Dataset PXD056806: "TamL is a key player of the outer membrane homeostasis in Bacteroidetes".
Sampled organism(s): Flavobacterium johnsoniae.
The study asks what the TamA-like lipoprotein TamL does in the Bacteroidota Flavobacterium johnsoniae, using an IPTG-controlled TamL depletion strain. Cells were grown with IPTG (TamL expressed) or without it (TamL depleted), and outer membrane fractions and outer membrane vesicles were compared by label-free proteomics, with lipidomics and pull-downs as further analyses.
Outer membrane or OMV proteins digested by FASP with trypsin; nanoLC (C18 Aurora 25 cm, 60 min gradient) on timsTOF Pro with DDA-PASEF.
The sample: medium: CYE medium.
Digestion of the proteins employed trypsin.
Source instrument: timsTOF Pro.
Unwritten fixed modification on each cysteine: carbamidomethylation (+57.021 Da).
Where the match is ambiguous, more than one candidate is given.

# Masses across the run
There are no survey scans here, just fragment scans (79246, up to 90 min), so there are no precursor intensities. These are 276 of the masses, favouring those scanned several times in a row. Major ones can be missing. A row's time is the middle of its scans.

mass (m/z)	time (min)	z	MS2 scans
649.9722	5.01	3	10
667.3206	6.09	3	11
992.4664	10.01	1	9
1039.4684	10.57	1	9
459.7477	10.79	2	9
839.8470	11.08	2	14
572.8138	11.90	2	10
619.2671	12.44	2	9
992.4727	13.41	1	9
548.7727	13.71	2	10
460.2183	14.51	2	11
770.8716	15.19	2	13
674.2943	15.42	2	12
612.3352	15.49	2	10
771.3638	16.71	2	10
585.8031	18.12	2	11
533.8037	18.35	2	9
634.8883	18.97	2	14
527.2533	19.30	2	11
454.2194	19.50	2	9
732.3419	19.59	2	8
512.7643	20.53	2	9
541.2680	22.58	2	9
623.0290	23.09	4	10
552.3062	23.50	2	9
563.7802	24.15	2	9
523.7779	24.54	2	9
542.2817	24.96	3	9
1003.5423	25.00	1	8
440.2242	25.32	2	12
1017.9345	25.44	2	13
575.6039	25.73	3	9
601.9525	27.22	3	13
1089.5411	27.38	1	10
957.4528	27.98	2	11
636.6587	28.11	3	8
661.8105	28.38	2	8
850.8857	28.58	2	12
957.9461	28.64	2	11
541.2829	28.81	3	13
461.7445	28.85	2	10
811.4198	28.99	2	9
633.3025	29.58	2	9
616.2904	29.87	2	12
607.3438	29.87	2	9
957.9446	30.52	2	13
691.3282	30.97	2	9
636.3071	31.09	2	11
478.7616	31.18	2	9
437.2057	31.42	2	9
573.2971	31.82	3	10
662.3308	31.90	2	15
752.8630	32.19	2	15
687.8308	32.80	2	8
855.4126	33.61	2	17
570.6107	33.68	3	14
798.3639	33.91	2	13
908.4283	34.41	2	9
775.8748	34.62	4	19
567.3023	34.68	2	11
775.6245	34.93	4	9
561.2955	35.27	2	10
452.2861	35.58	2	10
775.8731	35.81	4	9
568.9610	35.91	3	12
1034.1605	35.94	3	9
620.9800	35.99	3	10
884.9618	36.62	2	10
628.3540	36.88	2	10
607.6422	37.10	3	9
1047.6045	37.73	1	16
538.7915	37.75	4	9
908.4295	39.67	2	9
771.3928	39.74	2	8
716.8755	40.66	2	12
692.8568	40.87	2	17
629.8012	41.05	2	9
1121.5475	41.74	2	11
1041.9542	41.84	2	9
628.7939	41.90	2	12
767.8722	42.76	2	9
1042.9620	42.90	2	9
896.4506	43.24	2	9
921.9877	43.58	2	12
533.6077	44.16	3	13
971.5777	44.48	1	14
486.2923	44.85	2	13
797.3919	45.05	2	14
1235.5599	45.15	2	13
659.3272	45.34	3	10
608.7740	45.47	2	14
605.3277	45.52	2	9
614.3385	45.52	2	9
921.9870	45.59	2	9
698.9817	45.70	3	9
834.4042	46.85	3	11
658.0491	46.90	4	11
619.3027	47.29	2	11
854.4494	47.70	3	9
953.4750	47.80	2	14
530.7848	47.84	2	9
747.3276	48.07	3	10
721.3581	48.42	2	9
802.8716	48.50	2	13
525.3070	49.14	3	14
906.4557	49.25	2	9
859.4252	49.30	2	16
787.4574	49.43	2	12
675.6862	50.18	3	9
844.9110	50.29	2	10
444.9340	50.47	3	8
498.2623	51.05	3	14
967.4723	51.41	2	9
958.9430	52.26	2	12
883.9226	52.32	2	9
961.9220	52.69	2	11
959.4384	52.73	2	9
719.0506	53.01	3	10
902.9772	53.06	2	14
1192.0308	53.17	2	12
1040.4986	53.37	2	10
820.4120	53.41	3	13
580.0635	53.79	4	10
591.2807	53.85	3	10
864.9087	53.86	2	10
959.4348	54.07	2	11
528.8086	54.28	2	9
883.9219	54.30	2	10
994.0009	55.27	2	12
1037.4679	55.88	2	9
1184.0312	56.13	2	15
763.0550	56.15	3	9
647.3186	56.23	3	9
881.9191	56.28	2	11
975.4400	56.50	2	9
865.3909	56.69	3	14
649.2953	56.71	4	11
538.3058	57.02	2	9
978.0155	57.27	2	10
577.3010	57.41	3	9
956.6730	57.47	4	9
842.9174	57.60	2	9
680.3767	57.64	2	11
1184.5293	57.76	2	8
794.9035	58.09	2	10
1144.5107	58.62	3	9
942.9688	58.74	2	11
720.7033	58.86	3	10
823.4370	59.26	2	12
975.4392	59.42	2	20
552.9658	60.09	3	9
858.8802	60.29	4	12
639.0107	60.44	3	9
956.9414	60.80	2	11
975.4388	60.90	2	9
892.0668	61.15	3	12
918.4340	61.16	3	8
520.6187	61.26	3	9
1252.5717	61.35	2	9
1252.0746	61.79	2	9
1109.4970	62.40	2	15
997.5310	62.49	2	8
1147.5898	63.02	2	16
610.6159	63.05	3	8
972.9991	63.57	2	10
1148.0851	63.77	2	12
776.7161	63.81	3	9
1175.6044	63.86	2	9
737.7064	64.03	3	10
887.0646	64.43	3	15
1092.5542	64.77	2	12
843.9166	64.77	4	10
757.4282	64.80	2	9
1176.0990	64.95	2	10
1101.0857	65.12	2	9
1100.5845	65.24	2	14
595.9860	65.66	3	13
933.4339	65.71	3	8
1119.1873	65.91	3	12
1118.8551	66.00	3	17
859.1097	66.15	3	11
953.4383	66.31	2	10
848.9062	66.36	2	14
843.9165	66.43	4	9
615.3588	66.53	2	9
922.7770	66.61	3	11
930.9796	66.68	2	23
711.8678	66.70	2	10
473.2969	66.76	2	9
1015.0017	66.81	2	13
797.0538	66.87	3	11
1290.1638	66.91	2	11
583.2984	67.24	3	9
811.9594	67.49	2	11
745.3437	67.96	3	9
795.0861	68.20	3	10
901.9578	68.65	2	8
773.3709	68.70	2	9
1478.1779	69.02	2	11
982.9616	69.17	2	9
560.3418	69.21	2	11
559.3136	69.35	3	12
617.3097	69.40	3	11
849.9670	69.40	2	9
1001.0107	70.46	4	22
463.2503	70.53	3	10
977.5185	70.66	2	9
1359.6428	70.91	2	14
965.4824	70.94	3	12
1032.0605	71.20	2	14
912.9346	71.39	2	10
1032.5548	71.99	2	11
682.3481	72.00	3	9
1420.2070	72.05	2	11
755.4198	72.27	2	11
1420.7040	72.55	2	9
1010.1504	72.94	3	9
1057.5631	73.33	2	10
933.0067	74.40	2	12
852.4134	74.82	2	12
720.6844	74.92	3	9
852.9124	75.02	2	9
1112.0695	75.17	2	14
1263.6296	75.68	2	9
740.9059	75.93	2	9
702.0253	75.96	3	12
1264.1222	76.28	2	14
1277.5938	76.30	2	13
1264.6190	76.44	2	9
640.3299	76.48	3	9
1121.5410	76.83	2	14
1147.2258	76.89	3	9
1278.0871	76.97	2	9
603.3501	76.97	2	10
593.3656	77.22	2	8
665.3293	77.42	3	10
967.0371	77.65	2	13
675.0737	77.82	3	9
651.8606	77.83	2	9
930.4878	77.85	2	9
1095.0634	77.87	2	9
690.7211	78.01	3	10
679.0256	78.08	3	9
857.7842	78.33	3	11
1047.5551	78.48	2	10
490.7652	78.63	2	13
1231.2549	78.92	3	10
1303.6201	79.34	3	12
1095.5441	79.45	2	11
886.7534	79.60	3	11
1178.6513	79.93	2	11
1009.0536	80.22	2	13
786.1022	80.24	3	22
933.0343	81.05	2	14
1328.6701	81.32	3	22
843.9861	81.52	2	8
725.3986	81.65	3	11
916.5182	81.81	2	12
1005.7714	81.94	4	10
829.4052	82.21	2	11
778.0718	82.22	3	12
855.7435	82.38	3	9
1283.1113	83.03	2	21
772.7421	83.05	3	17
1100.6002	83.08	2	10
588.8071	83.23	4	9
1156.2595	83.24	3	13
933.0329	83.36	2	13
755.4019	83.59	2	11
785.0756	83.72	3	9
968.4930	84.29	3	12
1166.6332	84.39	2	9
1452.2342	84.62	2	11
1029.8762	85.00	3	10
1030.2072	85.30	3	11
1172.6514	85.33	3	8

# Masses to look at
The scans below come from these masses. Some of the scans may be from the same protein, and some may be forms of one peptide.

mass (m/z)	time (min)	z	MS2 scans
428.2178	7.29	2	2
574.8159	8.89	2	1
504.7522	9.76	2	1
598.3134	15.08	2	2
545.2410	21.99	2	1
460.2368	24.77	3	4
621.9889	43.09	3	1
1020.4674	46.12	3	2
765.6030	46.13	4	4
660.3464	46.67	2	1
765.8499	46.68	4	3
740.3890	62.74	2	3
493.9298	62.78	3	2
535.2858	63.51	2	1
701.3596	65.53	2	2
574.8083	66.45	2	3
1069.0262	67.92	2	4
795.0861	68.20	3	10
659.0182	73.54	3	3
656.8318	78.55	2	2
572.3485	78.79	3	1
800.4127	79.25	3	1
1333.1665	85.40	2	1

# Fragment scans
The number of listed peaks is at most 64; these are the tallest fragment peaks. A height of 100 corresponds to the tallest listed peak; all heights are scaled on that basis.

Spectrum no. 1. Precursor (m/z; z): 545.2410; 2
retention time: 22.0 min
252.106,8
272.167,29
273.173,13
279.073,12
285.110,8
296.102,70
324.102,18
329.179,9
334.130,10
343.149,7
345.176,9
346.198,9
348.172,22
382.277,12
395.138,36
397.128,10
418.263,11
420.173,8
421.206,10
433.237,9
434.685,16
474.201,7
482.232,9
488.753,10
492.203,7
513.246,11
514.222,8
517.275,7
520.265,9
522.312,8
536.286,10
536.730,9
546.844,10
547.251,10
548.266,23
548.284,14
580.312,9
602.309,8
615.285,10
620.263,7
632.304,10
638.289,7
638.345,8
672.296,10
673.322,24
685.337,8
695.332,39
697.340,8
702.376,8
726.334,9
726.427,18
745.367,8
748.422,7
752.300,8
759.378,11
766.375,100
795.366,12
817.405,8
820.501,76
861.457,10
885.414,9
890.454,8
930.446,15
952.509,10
Ions assigned: 433.24 y4, 548.27 y5 +D, 695.33 y6 +F, 348.17 y6^2, 766.38 y7 +A, 324.10 b2 +CY, 395.14 b3 +A, 345.18 y3-NH3, 296.10 a2, 536.73 p-NH3^2
Top candidate: CYAFDASQK (probable)

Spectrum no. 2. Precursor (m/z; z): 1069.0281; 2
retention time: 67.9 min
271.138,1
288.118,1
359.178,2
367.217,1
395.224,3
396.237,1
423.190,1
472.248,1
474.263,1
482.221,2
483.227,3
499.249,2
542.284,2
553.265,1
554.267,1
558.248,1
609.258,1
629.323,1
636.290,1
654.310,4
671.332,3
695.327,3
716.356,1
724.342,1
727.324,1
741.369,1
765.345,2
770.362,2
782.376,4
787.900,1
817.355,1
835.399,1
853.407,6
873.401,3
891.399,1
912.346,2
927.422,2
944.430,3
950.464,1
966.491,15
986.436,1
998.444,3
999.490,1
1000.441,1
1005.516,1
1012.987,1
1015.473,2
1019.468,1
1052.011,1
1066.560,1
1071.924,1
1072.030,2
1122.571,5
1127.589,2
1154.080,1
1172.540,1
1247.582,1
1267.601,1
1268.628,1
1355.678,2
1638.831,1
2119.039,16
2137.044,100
Ions assigned: 395.22 y3 +TFK, 695.33 y6 +NAD, 782.38 y7 +S, 853.41 y8 +A, 966.49 y9 +L, 1122.57 y11 +GV, 271.14 b3 +QAA, 499.25 b5 +ID, 671.33 b7 +AT, 873.40 b9 +SD, 944.43 b10 +A, 1015.47 b11 +A, 1355.68 b15, 765.35 y7-NH3, 835.40 y8-H2O, 482.22 b5-NH3, 553.27 b6-NH3, 654.31 b7-NH3, 927.42 b10-NH3, 998.44 b11-NH3, 1267.60 b14-NH3, 2137.04 p, 288.12 internal DAT
Top candidate: QAAIDATSDAAGVLASNADTFK (confident)

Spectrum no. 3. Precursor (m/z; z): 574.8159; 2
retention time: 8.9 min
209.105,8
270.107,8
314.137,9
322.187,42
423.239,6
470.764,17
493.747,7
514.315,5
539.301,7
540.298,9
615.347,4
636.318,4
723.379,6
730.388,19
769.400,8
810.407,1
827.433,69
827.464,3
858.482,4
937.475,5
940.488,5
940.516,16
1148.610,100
Ions assigned: 514.32 y4, 615.35 y5 +T, 730.39 y6 +D, 827.43 y7 +P, 940.52 y8 +L, 470.76 y8^2, 539.30 y9^2 +H, 209.11 b2 +AH, 322.19 b3 +L, 810.41 y7-NH3, 1148.61 p, 314.14 internal PDT
Top candidate: AHLPDTKNPR (confident)

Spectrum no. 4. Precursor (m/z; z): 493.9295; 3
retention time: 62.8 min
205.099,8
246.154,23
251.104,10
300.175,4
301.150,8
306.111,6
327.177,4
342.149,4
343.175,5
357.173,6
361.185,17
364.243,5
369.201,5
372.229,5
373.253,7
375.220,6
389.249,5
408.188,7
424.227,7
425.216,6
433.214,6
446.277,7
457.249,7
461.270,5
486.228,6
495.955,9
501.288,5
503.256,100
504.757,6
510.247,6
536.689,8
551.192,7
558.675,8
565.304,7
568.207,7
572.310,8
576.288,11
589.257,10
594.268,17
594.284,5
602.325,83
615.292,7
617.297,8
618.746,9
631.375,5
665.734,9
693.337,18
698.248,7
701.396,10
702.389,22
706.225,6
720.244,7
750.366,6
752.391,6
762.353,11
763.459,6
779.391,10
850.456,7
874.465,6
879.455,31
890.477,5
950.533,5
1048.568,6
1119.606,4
Ions assigned: 246.15 y2 +AR, 361.19 y3 +D, 503.26 y5 +AA, 602.33 y6 +V, 701.40 y7 +V, 779.39 b6, 1048.57 b9 +VVA, 1119.61 b10 +A, 343.18 y3-H2O, 486.23 y5-NH3, 576.29 b5-NH3, 762.35 b6-NH3, 693.34 internal PFYWV
Top candidate: GKPFYWVVAADAR (confident)

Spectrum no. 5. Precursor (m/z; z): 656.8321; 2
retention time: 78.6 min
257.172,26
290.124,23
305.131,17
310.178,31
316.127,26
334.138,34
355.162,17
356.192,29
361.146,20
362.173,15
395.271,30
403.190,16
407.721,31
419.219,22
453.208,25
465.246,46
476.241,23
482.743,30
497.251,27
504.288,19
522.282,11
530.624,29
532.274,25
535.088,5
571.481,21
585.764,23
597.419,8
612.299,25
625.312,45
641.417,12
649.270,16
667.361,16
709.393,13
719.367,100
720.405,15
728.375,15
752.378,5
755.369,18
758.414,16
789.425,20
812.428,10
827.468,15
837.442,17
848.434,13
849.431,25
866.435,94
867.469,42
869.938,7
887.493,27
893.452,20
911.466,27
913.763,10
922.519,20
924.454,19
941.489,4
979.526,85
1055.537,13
Ions assigned: 719.37 y6, 866.44 y7 +F, 979.53 y8 +I, 334.14 b3 +GEF, 893.45 b7, 316.13 b3-H2O
Top candidate: GEFIFWLADSK (probable)

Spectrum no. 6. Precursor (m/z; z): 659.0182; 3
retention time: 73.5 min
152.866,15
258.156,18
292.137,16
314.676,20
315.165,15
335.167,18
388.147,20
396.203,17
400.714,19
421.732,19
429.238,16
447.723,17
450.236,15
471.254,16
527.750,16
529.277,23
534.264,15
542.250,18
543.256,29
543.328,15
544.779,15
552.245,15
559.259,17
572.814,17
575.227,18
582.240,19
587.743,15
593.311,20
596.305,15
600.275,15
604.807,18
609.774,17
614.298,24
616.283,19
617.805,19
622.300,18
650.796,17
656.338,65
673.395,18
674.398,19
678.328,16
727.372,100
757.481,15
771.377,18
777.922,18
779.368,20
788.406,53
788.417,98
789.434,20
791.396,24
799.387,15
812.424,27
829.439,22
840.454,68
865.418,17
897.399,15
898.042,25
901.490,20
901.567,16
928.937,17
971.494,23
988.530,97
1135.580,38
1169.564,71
Ions assigned: 673.40 y6, 788.42 y7 +D, 901.49 y8 +I, 988.53 y9 +S, 1135.58 y10 +F, 315.17 b3 +GKE, 543.26 b5 +NN, 656.34 b6 +I, 727.37 b7 +A, 840.45 b8 +I, 771.38 y7-NH3, 971.49 y9-NH3, 529.28 b10-NH3^2
Top candidate: GKENNIAIFSIDENGLLK (likely); or GKENNIAIFSIDENGILK (unlikely)
The I/L forms fit the peaks equally well.

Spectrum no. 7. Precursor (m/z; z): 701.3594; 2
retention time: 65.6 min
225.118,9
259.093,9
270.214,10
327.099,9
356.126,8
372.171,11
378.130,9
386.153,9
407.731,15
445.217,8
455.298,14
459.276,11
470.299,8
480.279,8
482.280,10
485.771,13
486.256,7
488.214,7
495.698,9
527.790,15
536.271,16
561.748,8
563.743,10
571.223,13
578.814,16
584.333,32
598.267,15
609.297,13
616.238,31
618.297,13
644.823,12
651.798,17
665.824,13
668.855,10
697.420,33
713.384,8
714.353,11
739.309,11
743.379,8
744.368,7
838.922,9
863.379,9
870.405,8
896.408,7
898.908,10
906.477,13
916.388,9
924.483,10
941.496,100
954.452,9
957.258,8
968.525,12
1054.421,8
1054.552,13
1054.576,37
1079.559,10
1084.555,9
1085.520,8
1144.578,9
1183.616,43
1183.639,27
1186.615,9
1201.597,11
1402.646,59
Ions assigned: 455.30 b4, 584.33 b5 +E, 697.42 b6 +I, 941.50 b8 +DE, 1054.58 b9 +L, 527.79 b9^2, 1183.62 b10 +E, 470.30 internal LKVE
Top candidate: NLKVEIDELEEA (confident)

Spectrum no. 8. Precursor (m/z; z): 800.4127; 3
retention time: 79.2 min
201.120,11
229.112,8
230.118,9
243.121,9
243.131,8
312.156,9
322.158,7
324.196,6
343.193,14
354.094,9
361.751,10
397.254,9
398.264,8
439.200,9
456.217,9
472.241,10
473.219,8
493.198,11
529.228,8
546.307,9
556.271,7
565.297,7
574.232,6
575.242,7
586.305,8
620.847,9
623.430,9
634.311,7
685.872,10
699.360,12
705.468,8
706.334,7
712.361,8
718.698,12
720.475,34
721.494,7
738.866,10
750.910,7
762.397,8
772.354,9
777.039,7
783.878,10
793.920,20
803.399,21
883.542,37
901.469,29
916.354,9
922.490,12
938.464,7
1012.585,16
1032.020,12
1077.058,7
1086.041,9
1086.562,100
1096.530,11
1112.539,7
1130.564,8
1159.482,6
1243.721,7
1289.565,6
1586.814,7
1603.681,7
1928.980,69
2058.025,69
Ions assigned: 397.25 y3 +HLK, 623.43 y5 +II, 720.48 y6 +P, 883.54 y7 +Y, 1012.59 y8 +E, 620.85 y10^2 +DL, 1928.98 y16, 2058.03 y17 +E, 1086.04 y18^2 +L, 901.47 b8, 1077.06 y18-H2O^2, 324.20 b3-H2O, 201.12 a2
Top candidate: DLLEETISEEDLEYPIIHLK (confident)

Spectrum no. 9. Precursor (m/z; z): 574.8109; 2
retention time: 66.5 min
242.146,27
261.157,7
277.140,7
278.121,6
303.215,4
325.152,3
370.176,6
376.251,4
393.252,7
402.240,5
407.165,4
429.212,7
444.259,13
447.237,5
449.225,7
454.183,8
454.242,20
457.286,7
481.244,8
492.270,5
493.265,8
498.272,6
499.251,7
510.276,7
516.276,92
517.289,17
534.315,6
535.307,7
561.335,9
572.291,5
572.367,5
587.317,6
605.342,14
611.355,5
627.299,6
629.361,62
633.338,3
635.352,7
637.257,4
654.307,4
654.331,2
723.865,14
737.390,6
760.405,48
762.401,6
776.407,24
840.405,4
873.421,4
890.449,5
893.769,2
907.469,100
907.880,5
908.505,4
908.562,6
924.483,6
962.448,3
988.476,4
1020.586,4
Ions assigned: 261.16 y2 +NK, 516.28 y5 +PTG, 629.36 y6 +L, 760.41 y7 +M, 907.47 y8 +F, 454.24 y8^2, 242.15 b3 +AGI, 633.34 b6 +FML, 498.27 y5-H2O, 499.25 y5-NH3, 611.36 y6-H2O, 890.45 y8-NH3, 605.34 a6
Top candidate: AGIFMLPTGNK (confident)

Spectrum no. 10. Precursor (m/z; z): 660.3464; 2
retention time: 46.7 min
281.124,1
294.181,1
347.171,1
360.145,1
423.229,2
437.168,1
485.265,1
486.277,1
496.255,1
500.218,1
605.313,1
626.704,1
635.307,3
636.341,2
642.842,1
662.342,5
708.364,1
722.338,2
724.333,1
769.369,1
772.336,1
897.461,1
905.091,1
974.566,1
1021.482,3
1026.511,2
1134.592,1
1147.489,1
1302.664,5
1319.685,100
Ions assigned: 294.18 y2 +FK, 423.23 y3 +E, 635.31 y5 +PD, 722.34 y6 +S, 1021.48 y9 +GEI, 485.27 b5, 897.46 b9, 1026.51 b10 +E, 1319.69 p
Top candidate: KGLGEISPDEFK (probable)

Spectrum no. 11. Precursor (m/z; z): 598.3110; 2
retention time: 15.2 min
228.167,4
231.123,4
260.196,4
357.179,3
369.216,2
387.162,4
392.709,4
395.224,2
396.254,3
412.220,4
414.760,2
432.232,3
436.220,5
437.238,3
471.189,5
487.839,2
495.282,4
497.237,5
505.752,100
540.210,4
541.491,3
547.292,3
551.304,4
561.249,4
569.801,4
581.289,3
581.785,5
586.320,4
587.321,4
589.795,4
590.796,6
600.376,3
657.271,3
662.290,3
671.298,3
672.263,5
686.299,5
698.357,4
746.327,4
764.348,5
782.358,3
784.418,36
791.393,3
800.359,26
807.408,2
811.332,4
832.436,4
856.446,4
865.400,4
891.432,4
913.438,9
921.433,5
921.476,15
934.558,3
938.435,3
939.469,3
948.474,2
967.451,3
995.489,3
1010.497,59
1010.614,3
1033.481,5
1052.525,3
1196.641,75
Ions assigned: 436.22 y4, 800.36 y7 +NSY, 913.44 y8 +L, 1010.50 y9 +P, 505.75 y9^2, 569.80 y10^2 +K, 396.25 b4, 948.47 b9, 782.36 y7-H2O, 497.24 y9-NH3^2, 589.80 p-NH3^2, 412.22 internal PLNS
Top candidate: GKPLNSYGMTK (confident)

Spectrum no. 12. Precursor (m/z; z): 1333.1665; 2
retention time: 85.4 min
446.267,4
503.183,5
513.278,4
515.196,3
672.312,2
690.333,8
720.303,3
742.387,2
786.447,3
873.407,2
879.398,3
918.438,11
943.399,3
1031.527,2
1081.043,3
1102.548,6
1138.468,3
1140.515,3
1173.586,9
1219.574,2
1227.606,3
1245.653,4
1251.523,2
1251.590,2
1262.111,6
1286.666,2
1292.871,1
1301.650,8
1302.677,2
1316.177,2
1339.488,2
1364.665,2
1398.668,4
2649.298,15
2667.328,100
Ions assigned: 446.27 y4, 690.33 y6 +ED, 918.44 y8 +DI, 1031.53 y9 +L, 1102.55 y10 +A, 1173.59 y11 +A, 1301.65 y12 +Q, 1081.04 y19^2, 1251.59 b10, 1364.67 b11 +L, 672.31 y6-H2O
Top candidate: IVYENEEFNLLQAALDIEDGLEK (probable)

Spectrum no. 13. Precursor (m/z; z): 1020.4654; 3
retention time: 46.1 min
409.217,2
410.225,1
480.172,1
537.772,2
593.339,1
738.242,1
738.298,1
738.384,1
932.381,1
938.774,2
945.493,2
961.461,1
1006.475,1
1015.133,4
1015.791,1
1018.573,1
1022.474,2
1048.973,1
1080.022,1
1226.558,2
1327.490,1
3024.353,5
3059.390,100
Ions assigned: 409.22 y3 +AYR, 593.34 y5 +LA, 945.49 y9, 1080.02 y20^2, 738.30 b6, 3059.39 p
Top candidate: TQYSEEYHSFVNGQNTTQGGTHLAAYR (possible)

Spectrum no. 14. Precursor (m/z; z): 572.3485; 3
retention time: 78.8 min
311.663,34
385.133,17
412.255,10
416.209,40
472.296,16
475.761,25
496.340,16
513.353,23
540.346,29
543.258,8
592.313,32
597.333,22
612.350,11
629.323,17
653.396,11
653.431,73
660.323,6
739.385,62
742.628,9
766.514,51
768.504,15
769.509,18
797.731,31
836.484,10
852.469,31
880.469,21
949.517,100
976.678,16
Ions assigned: 592.31 y6, 739.39 y7 +F, 852.47 y8 +I, 949.52 y9 +P, 540.35 b5, 653.43 b6 +I, 766.51 b7 +L, 412.26 internal AQIV
Top candidate: KAQIVILPIFLGSGMK (probable)

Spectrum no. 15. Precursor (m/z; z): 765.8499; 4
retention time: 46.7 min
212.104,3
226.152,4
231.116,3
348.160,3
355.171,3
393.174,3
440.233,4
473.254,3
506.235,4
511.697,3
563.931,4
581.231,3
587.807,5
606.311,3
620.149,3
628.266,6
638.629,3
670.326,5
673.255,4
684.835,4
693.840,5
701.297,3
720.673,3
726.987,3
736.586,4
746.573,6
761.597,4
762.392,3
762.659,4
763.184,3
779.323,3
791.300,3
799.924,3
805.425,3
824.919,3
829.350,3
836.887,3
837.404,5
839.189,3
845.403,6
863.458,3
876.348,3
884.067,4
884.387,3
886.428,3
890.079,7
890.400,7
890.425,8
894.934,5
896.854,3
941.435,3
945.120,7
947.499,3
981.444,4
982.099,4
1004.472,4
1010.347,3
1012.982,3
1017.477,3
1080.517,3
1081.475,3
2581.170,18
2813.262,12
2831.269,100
Ions assigned: 473.25 y9^2, 587.81 y11^2 +TQ, 845.40 y16^2, 563.93 y16^3, 894.93 y17^2 +V, 1080.52 y20^2 +HSF, 720.67 y20^3, 890.08 y24^3, 2831.27 y25 +Y, 393.17 b3 +TQY, 2581.17 b23, 836.89 y16-NH3^2, 886.43 y17-NH3^2, 2813.26 y25-H2O, 212.10 b2-H2O, 761.60 p-NH3^4
Top candidate: TQYSEEYHSFVN(deam)GQNTTQGGTHLAAYR (possible); or TQYSEEYHSFVNGQN(deam)TTQGGTHLAAYR (unlikely); or TQYSEEYHSFVNGQ(deam)NTTQGGTHLAAYR (unlikely)
Positional isomers that this scan does not fully resolve.

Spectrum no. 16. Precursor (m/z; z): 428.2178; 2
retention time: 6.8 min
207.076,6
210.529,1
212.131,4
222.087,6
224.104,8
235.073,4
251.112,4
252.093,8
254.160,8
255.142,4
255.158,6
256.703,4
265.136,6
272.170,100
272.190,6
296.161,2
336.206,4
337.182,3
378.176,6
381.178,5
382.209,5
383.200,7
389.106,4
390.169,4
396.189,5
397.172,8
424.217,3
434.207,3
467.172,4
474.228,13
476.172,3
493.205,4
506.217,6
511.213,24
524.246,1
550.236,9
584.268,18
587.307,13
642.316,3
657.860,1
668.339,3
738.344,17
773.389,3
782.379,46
Ions assigned: 272.17 y2 +PR, 584.27 b5, 254.16 y2-H2O, 255.14 y2-NH3
Top candidate: YSVSFPR (possible)

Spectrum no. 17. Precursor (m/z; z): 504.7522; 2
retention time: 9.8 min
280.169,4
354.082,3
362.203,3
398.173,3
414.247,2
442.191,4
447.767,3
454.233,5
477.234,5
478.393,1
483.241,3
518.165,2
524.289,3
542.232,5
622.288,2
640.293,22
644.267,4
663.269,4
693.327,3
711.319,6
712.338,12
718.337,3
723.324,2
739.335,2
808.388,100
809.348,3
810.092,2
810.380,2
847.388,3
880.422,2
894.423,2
Ions assigned: 362.20 y3 +SQK, 477.23 y4 +D, 640.29 y5 +Y, 711.32 y6 +A, 808.39 y7 +P, 622.29 y5-H2O, 693.33 y6-H2O, 280.17 b3-H2O
Top candidate: VTPAYDSQK (confident)

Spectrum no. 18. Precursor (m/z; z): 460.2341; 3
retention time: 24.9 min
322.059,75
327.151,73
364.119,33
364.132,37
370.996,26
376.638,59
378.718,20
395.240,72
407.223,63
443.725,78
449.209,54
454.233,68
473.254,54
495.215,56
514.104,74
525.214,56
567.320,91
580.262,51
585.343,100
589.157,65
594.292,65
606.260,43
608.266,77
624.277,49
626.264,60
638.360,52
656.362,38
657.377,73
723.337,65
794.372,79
Ions assigned: 585.34 y5, 656.36 y6 +A, 495.22 b4, 624.28 b5 +E, 723.34 b6 +V, 794.37 b7 +A, 454.23 b8^2 +L, 567.32 y5-H2O, 638.36 y6-H2O, 364.12 b3-H2O, 606.26 b5-H2O
Top candidate: EHDIEVALTHSK (probable)

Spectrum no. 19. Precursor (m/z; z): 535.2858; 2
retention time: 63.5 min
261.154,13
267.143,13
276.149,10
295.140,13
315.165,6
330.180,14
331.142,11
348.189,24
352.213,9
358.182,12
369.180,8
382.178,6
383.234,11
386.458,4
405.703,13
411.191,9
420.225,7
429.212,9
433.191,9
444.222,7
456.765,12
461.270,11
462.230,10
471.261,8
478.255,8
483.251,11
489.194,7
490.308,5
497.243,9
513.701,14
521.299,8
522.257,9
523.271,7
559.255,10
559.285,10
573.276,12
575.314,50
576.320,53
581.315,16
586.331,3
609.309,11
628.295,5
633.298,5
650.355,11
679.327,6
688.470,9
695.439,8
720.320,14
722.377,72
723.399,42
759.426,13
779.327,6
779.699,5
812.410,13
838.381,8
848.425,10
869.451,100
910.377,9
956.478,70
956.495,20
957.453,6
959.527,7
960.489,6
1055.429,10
Ions assigned: 261.15 y2 +NK, 461.27 y4 +IS, 575.31 y6 +GG, 869.45 y8 +FF, 956.48 y9 +S, 348.19 b3 +LSF, 609.31 b6 +FGG, 722.38 b7 +I, 330.18 b3-H2O, 315.17 internal ISN, 382.18 internal SFF
Top candidate: LSFFGGISNK (confident)

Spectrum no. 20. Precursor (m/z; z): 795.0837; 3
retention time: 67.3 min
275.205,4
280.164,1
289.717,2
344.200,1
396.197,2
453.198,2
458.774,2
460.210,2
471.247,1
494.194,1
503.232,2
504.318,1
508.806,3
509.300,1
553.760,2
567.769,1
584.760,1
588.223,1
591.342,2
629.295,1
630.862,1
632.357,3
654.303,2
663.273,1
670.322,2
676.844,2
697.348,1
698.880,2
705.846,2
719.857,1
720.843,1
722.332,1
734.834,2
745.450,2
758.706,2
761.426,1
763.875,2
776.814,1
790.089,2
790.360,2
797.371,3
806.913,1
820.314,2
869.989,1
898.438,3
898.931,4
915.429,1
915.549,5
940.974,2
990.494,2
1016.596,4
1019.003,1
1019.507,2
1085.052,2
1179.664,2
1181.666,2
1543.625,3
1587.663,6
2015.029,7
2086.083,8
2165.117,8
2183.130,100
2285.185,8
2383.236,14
Relative to scan 17, the neutral mass is about 1374.74 Da heavier. Shifted by that mass: scan 17's y5 to 2015.03 (y17 here), y6 to 2086.08 (y18 here), y7 to 2183.13 (y19 here).
Ions assigned: 275.21 y2 +KK, 632.36 y5 +EDL, 745.45 y6 +L, 915.55 y8 +GL, 1016.60 y9 +T, 508.81 y9^2, 1179.66 y10 +Y, 761.43 y13^2 +KDV, 2015.03 y17, 2086.08 y18 +A, 2183.13 y19 +P, 990.49 b9, 940.97 b17^2, 630.86 y11-H2O^2, 2165.12 y19-H2O, 280.16 b3-H2O, 629.30 b6-H2O, 2383.24 p, 471.25 internal LLED
Top candidate: VTPAYDSQKDVYTGLLEDLKK (confident)

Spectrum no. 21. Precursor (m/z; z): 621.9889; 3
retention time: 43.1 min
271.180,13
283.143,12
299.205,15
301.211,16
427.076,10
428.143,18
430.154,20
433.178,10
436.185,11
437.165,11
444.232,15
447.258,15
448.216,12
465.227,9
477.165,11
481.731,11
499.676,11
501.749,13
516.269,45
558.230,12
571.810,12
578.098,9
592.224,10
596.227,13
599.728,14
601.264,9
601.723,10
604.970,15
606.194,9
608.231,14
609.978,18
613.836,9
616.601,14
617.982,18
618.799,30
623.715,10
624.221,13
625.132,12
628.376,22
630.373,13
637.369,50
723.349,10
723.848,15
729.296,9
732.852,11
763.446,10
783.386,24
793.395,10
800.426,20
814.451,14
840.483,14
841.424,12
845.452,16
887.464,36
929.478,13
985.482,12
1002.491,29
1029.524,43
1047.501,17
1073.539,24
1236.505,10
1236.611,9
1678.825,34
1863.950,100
Ions assigned: 637.37 y5, 800.43 y6 +Y, 887.46 y7 +S, 444.23 y7^2, 1002.49 y8 +D, 501.75 y8^2, 1073.54 y9 +A, 1236.61 y10 +Y, 618.80 y10^2, 732.85 y12^2 +EV, 783.39 y13^2 +T, 1678.83 y14 +I, 299.21 b3 +GKI, 628.38 b6 +TEV, 985.48 y8-NH3, 723.85 y12-H2O^2, 845.45 b8-NH3, 1047.50 b10-NH3, 1863.95 p, 437.17 internal YADS
Top candidate: GKITEVYADSYFNTKK (confident)

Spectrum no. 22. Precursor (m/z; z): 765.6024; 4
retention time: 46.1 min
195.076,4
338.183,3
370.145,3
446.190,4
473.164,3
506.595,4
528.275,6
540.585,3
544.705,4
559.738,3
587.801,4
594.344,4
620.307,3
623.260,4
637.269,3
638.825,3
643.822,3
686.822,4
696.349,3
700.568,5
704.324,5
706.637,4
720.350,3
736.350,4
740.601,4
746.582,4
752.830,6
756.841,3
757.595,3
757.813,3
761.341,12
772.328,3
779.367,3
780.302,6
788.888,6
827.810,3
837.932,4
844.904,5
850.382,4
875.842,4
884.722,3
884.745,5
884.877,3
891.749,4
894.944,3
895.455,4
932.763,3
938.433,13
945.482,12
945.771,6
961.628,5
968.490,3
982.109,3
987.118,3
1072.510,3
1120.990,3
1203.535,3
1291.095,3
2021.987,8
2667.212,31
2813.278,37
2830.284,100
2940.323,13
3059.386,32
Ions assigned: 338.18 y2 +YR, 945.48 y9, 587.80 y11^2 +TQ, 506.60 y14^3 +QNT, 844.90 y16^2 +NG, 2021.99 y19 +SFV, 720.35 y20^3 +H, 2667.21 y24, 2830.28 y25 +Y, 528.28 y10-H2O^2, 686.82 y13-NH3^2, 779.37 y15-NH3^2, 2813.28 y25-NH3, 2940.32 y26-H2O, 761.34 p-NH3^4, 3059.39 p
Top candidate: TQYSEEYHSFVNGQNTTQGGTHLAAYR (probable)

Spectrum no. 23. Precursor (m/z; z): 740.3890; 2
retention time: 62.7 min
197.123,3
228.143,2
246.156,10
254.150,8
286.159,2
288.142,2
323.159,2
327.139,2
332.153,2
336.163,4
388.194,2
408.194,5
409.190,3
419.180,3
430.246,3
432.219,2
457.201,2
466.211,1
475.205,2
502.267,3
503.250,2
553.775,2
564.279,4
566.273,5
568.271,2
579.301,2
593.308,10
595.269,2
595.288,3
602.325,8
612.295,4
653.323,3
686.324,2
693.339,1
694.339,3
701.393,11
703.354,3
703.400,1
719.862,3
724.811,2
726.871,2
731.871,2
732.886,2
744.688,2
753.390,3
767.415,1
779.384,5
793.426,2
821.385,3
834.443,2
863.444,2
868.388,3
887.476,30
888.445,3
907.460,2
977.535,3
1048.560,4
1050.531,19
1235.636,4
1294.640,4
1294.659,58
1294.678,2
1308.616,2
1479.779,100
Same neutral mass as scan 4, at another charge and at about the same time. Shared peaks include scan 4's b6, b9, y2, y5, y6 and y7.
Ions assigned: 246.16 y2 +AR, 432.22 y4 +AD, 503.25 y5 +A, 602.33 y6 +V, 701.39 y7 +V, 887.48 y8 +W, 1050.53 y9 +Y, 1294.66 y11 +PF, 430.25 b4, 593.31 b5 +Y, 779.38 b6 +W, 977.54 b8 +VV, 1048.56 b9 +A, 731.87 p-NH3^2, 1479.78 p, 408.19 internal PFY, 693.34 internal PFYWV
Top candidate: GKPFYWVVAADAR (confident)

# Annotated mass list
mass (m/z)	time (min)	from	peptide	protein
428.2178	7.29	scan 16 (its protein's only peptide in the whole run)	YSVSFPR (only a guess)	Tyrosine lyase ThiH (A0A1M5GAP0), if the peptide is right (rests on one peptide)
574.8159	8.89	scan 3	AHLPDTKNPR	DNA topoisomerase (ATP-hydrolyzing) (A0A1M5P320)
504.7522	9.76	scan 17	VTPAYDSQK	RagB/SusD domain protein (A5FBC2)
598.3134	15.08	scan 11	GKPLNSYGMTK	DNA topoisomerase (ATP-hydrolyzing) (A0A1M5P320)
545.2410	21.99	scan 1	CYAFDASQK	6-phosphogluconolactonase (A5FAR3)
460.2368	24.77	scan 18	EHDIEVALTHSK	DNA topoisomerase (ATP-hydrolyzing) (A0A1M5P320)
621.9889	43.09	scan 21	GKITEVYADSYFNTKK	gldN
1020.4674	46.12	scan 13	TQYSEEYHSFVNGQNTTQGGTHLAAYR (uncertain)	DNA topoisomerase (ATP-hydrolyzing) (A0A1M5P320), if the peptide is right
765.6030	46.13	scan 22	TQYSEEYHSFVNGQNTTQGGTHLAAYR	DNA topoisomerase (ATP-hydrolyzing) (A0A1M5P320)
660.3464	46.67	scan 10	KGLGEISPDEFK	DNA topoisomerase (ATP-hydrolyzing) (A0A1M5P320)
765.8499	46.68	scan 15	TQYSEEYHSFVN(deam)GQNTTQGGTHLAAYR (uncertain)	DNA topoisomerase (ATP-hydrolyzing) (A0A1M5P320), if the peptide is right
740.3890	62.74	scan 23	GKPFYWVVAADAR	rpsP
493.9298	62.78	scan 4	GKPFYWVVAADAR	rpsP
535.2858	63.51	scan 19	LSFFGGISNK	Uncharacterized protein (A5FN39)
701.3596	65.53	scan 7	NLKVEIDELEEA	DNA topoisomerase (ATP-hydrolyzing) (A0A1M5P320)
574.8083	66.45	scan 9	AGIFMLPTGNK	ctaB
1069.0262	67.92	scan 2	QAAIDATSDAAGVLASNADTFK	RagB/SusD domain protein (A5FBC2)
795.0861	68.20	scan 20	VTPAYDSQKDVYTGLLEDLKK	RagB/SusD domain protein (A5FBC2)
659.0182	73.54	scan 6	GKENNIAIFSIDENGLLK (I or L uncertain)	6-phosphogluconolactonase (A5FAR3)
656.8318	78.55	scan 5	GEFIFWLADSK	Transcriptional regulator, AraC family (A5FFA5)
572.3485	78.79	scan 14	KAQIVILPIFLGSGMK	Uncharacterized protein (A5FN39)
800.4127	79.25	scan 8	DLLEETISEEDLEYPIIHLK	DNA topoisomerase (ATP-hydrolyzing) (A0A1M5P320)
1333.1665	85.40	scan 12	IVYENEEFNLLQAALDIEDGLEK	DNA topoisomerase (ATP-hydrolyzing) (A0A1M5P320)

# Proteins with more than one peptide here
- Scans 1 and 6: 2 peptides of 6-phosphogluconolactonase (Fjoh_4700, A5FAR3). These scans cover residues 195-203 and 291-308 of its 374 residues.
- Scans 2, 17 and 20: 3 peptides of RagB/SusD domain protein (Fjoh_4499, A5FBC2). These scans cover residues 148-168 and 218-239 of its 474 residues.
- Scans 3, 7, 8, 10, 11, 12, 18 and 22: 8 peptides of DNA topoisomerase (ATP-hydrolyzing) (SAMN05444388_105218, A0A1M5P320). These scans cover residues 214-272, 399-408, 442-452, 454-476, 558-569 and 611-622 of its 622 residues. Scans 13 and 15 may belong here too.
- Scans 14 and 19: 2 peptides of Uncharacterized protein (Fjoh_0344, A5FN39). These scans cover residues 56-65 and 263-278 of its 370 residues.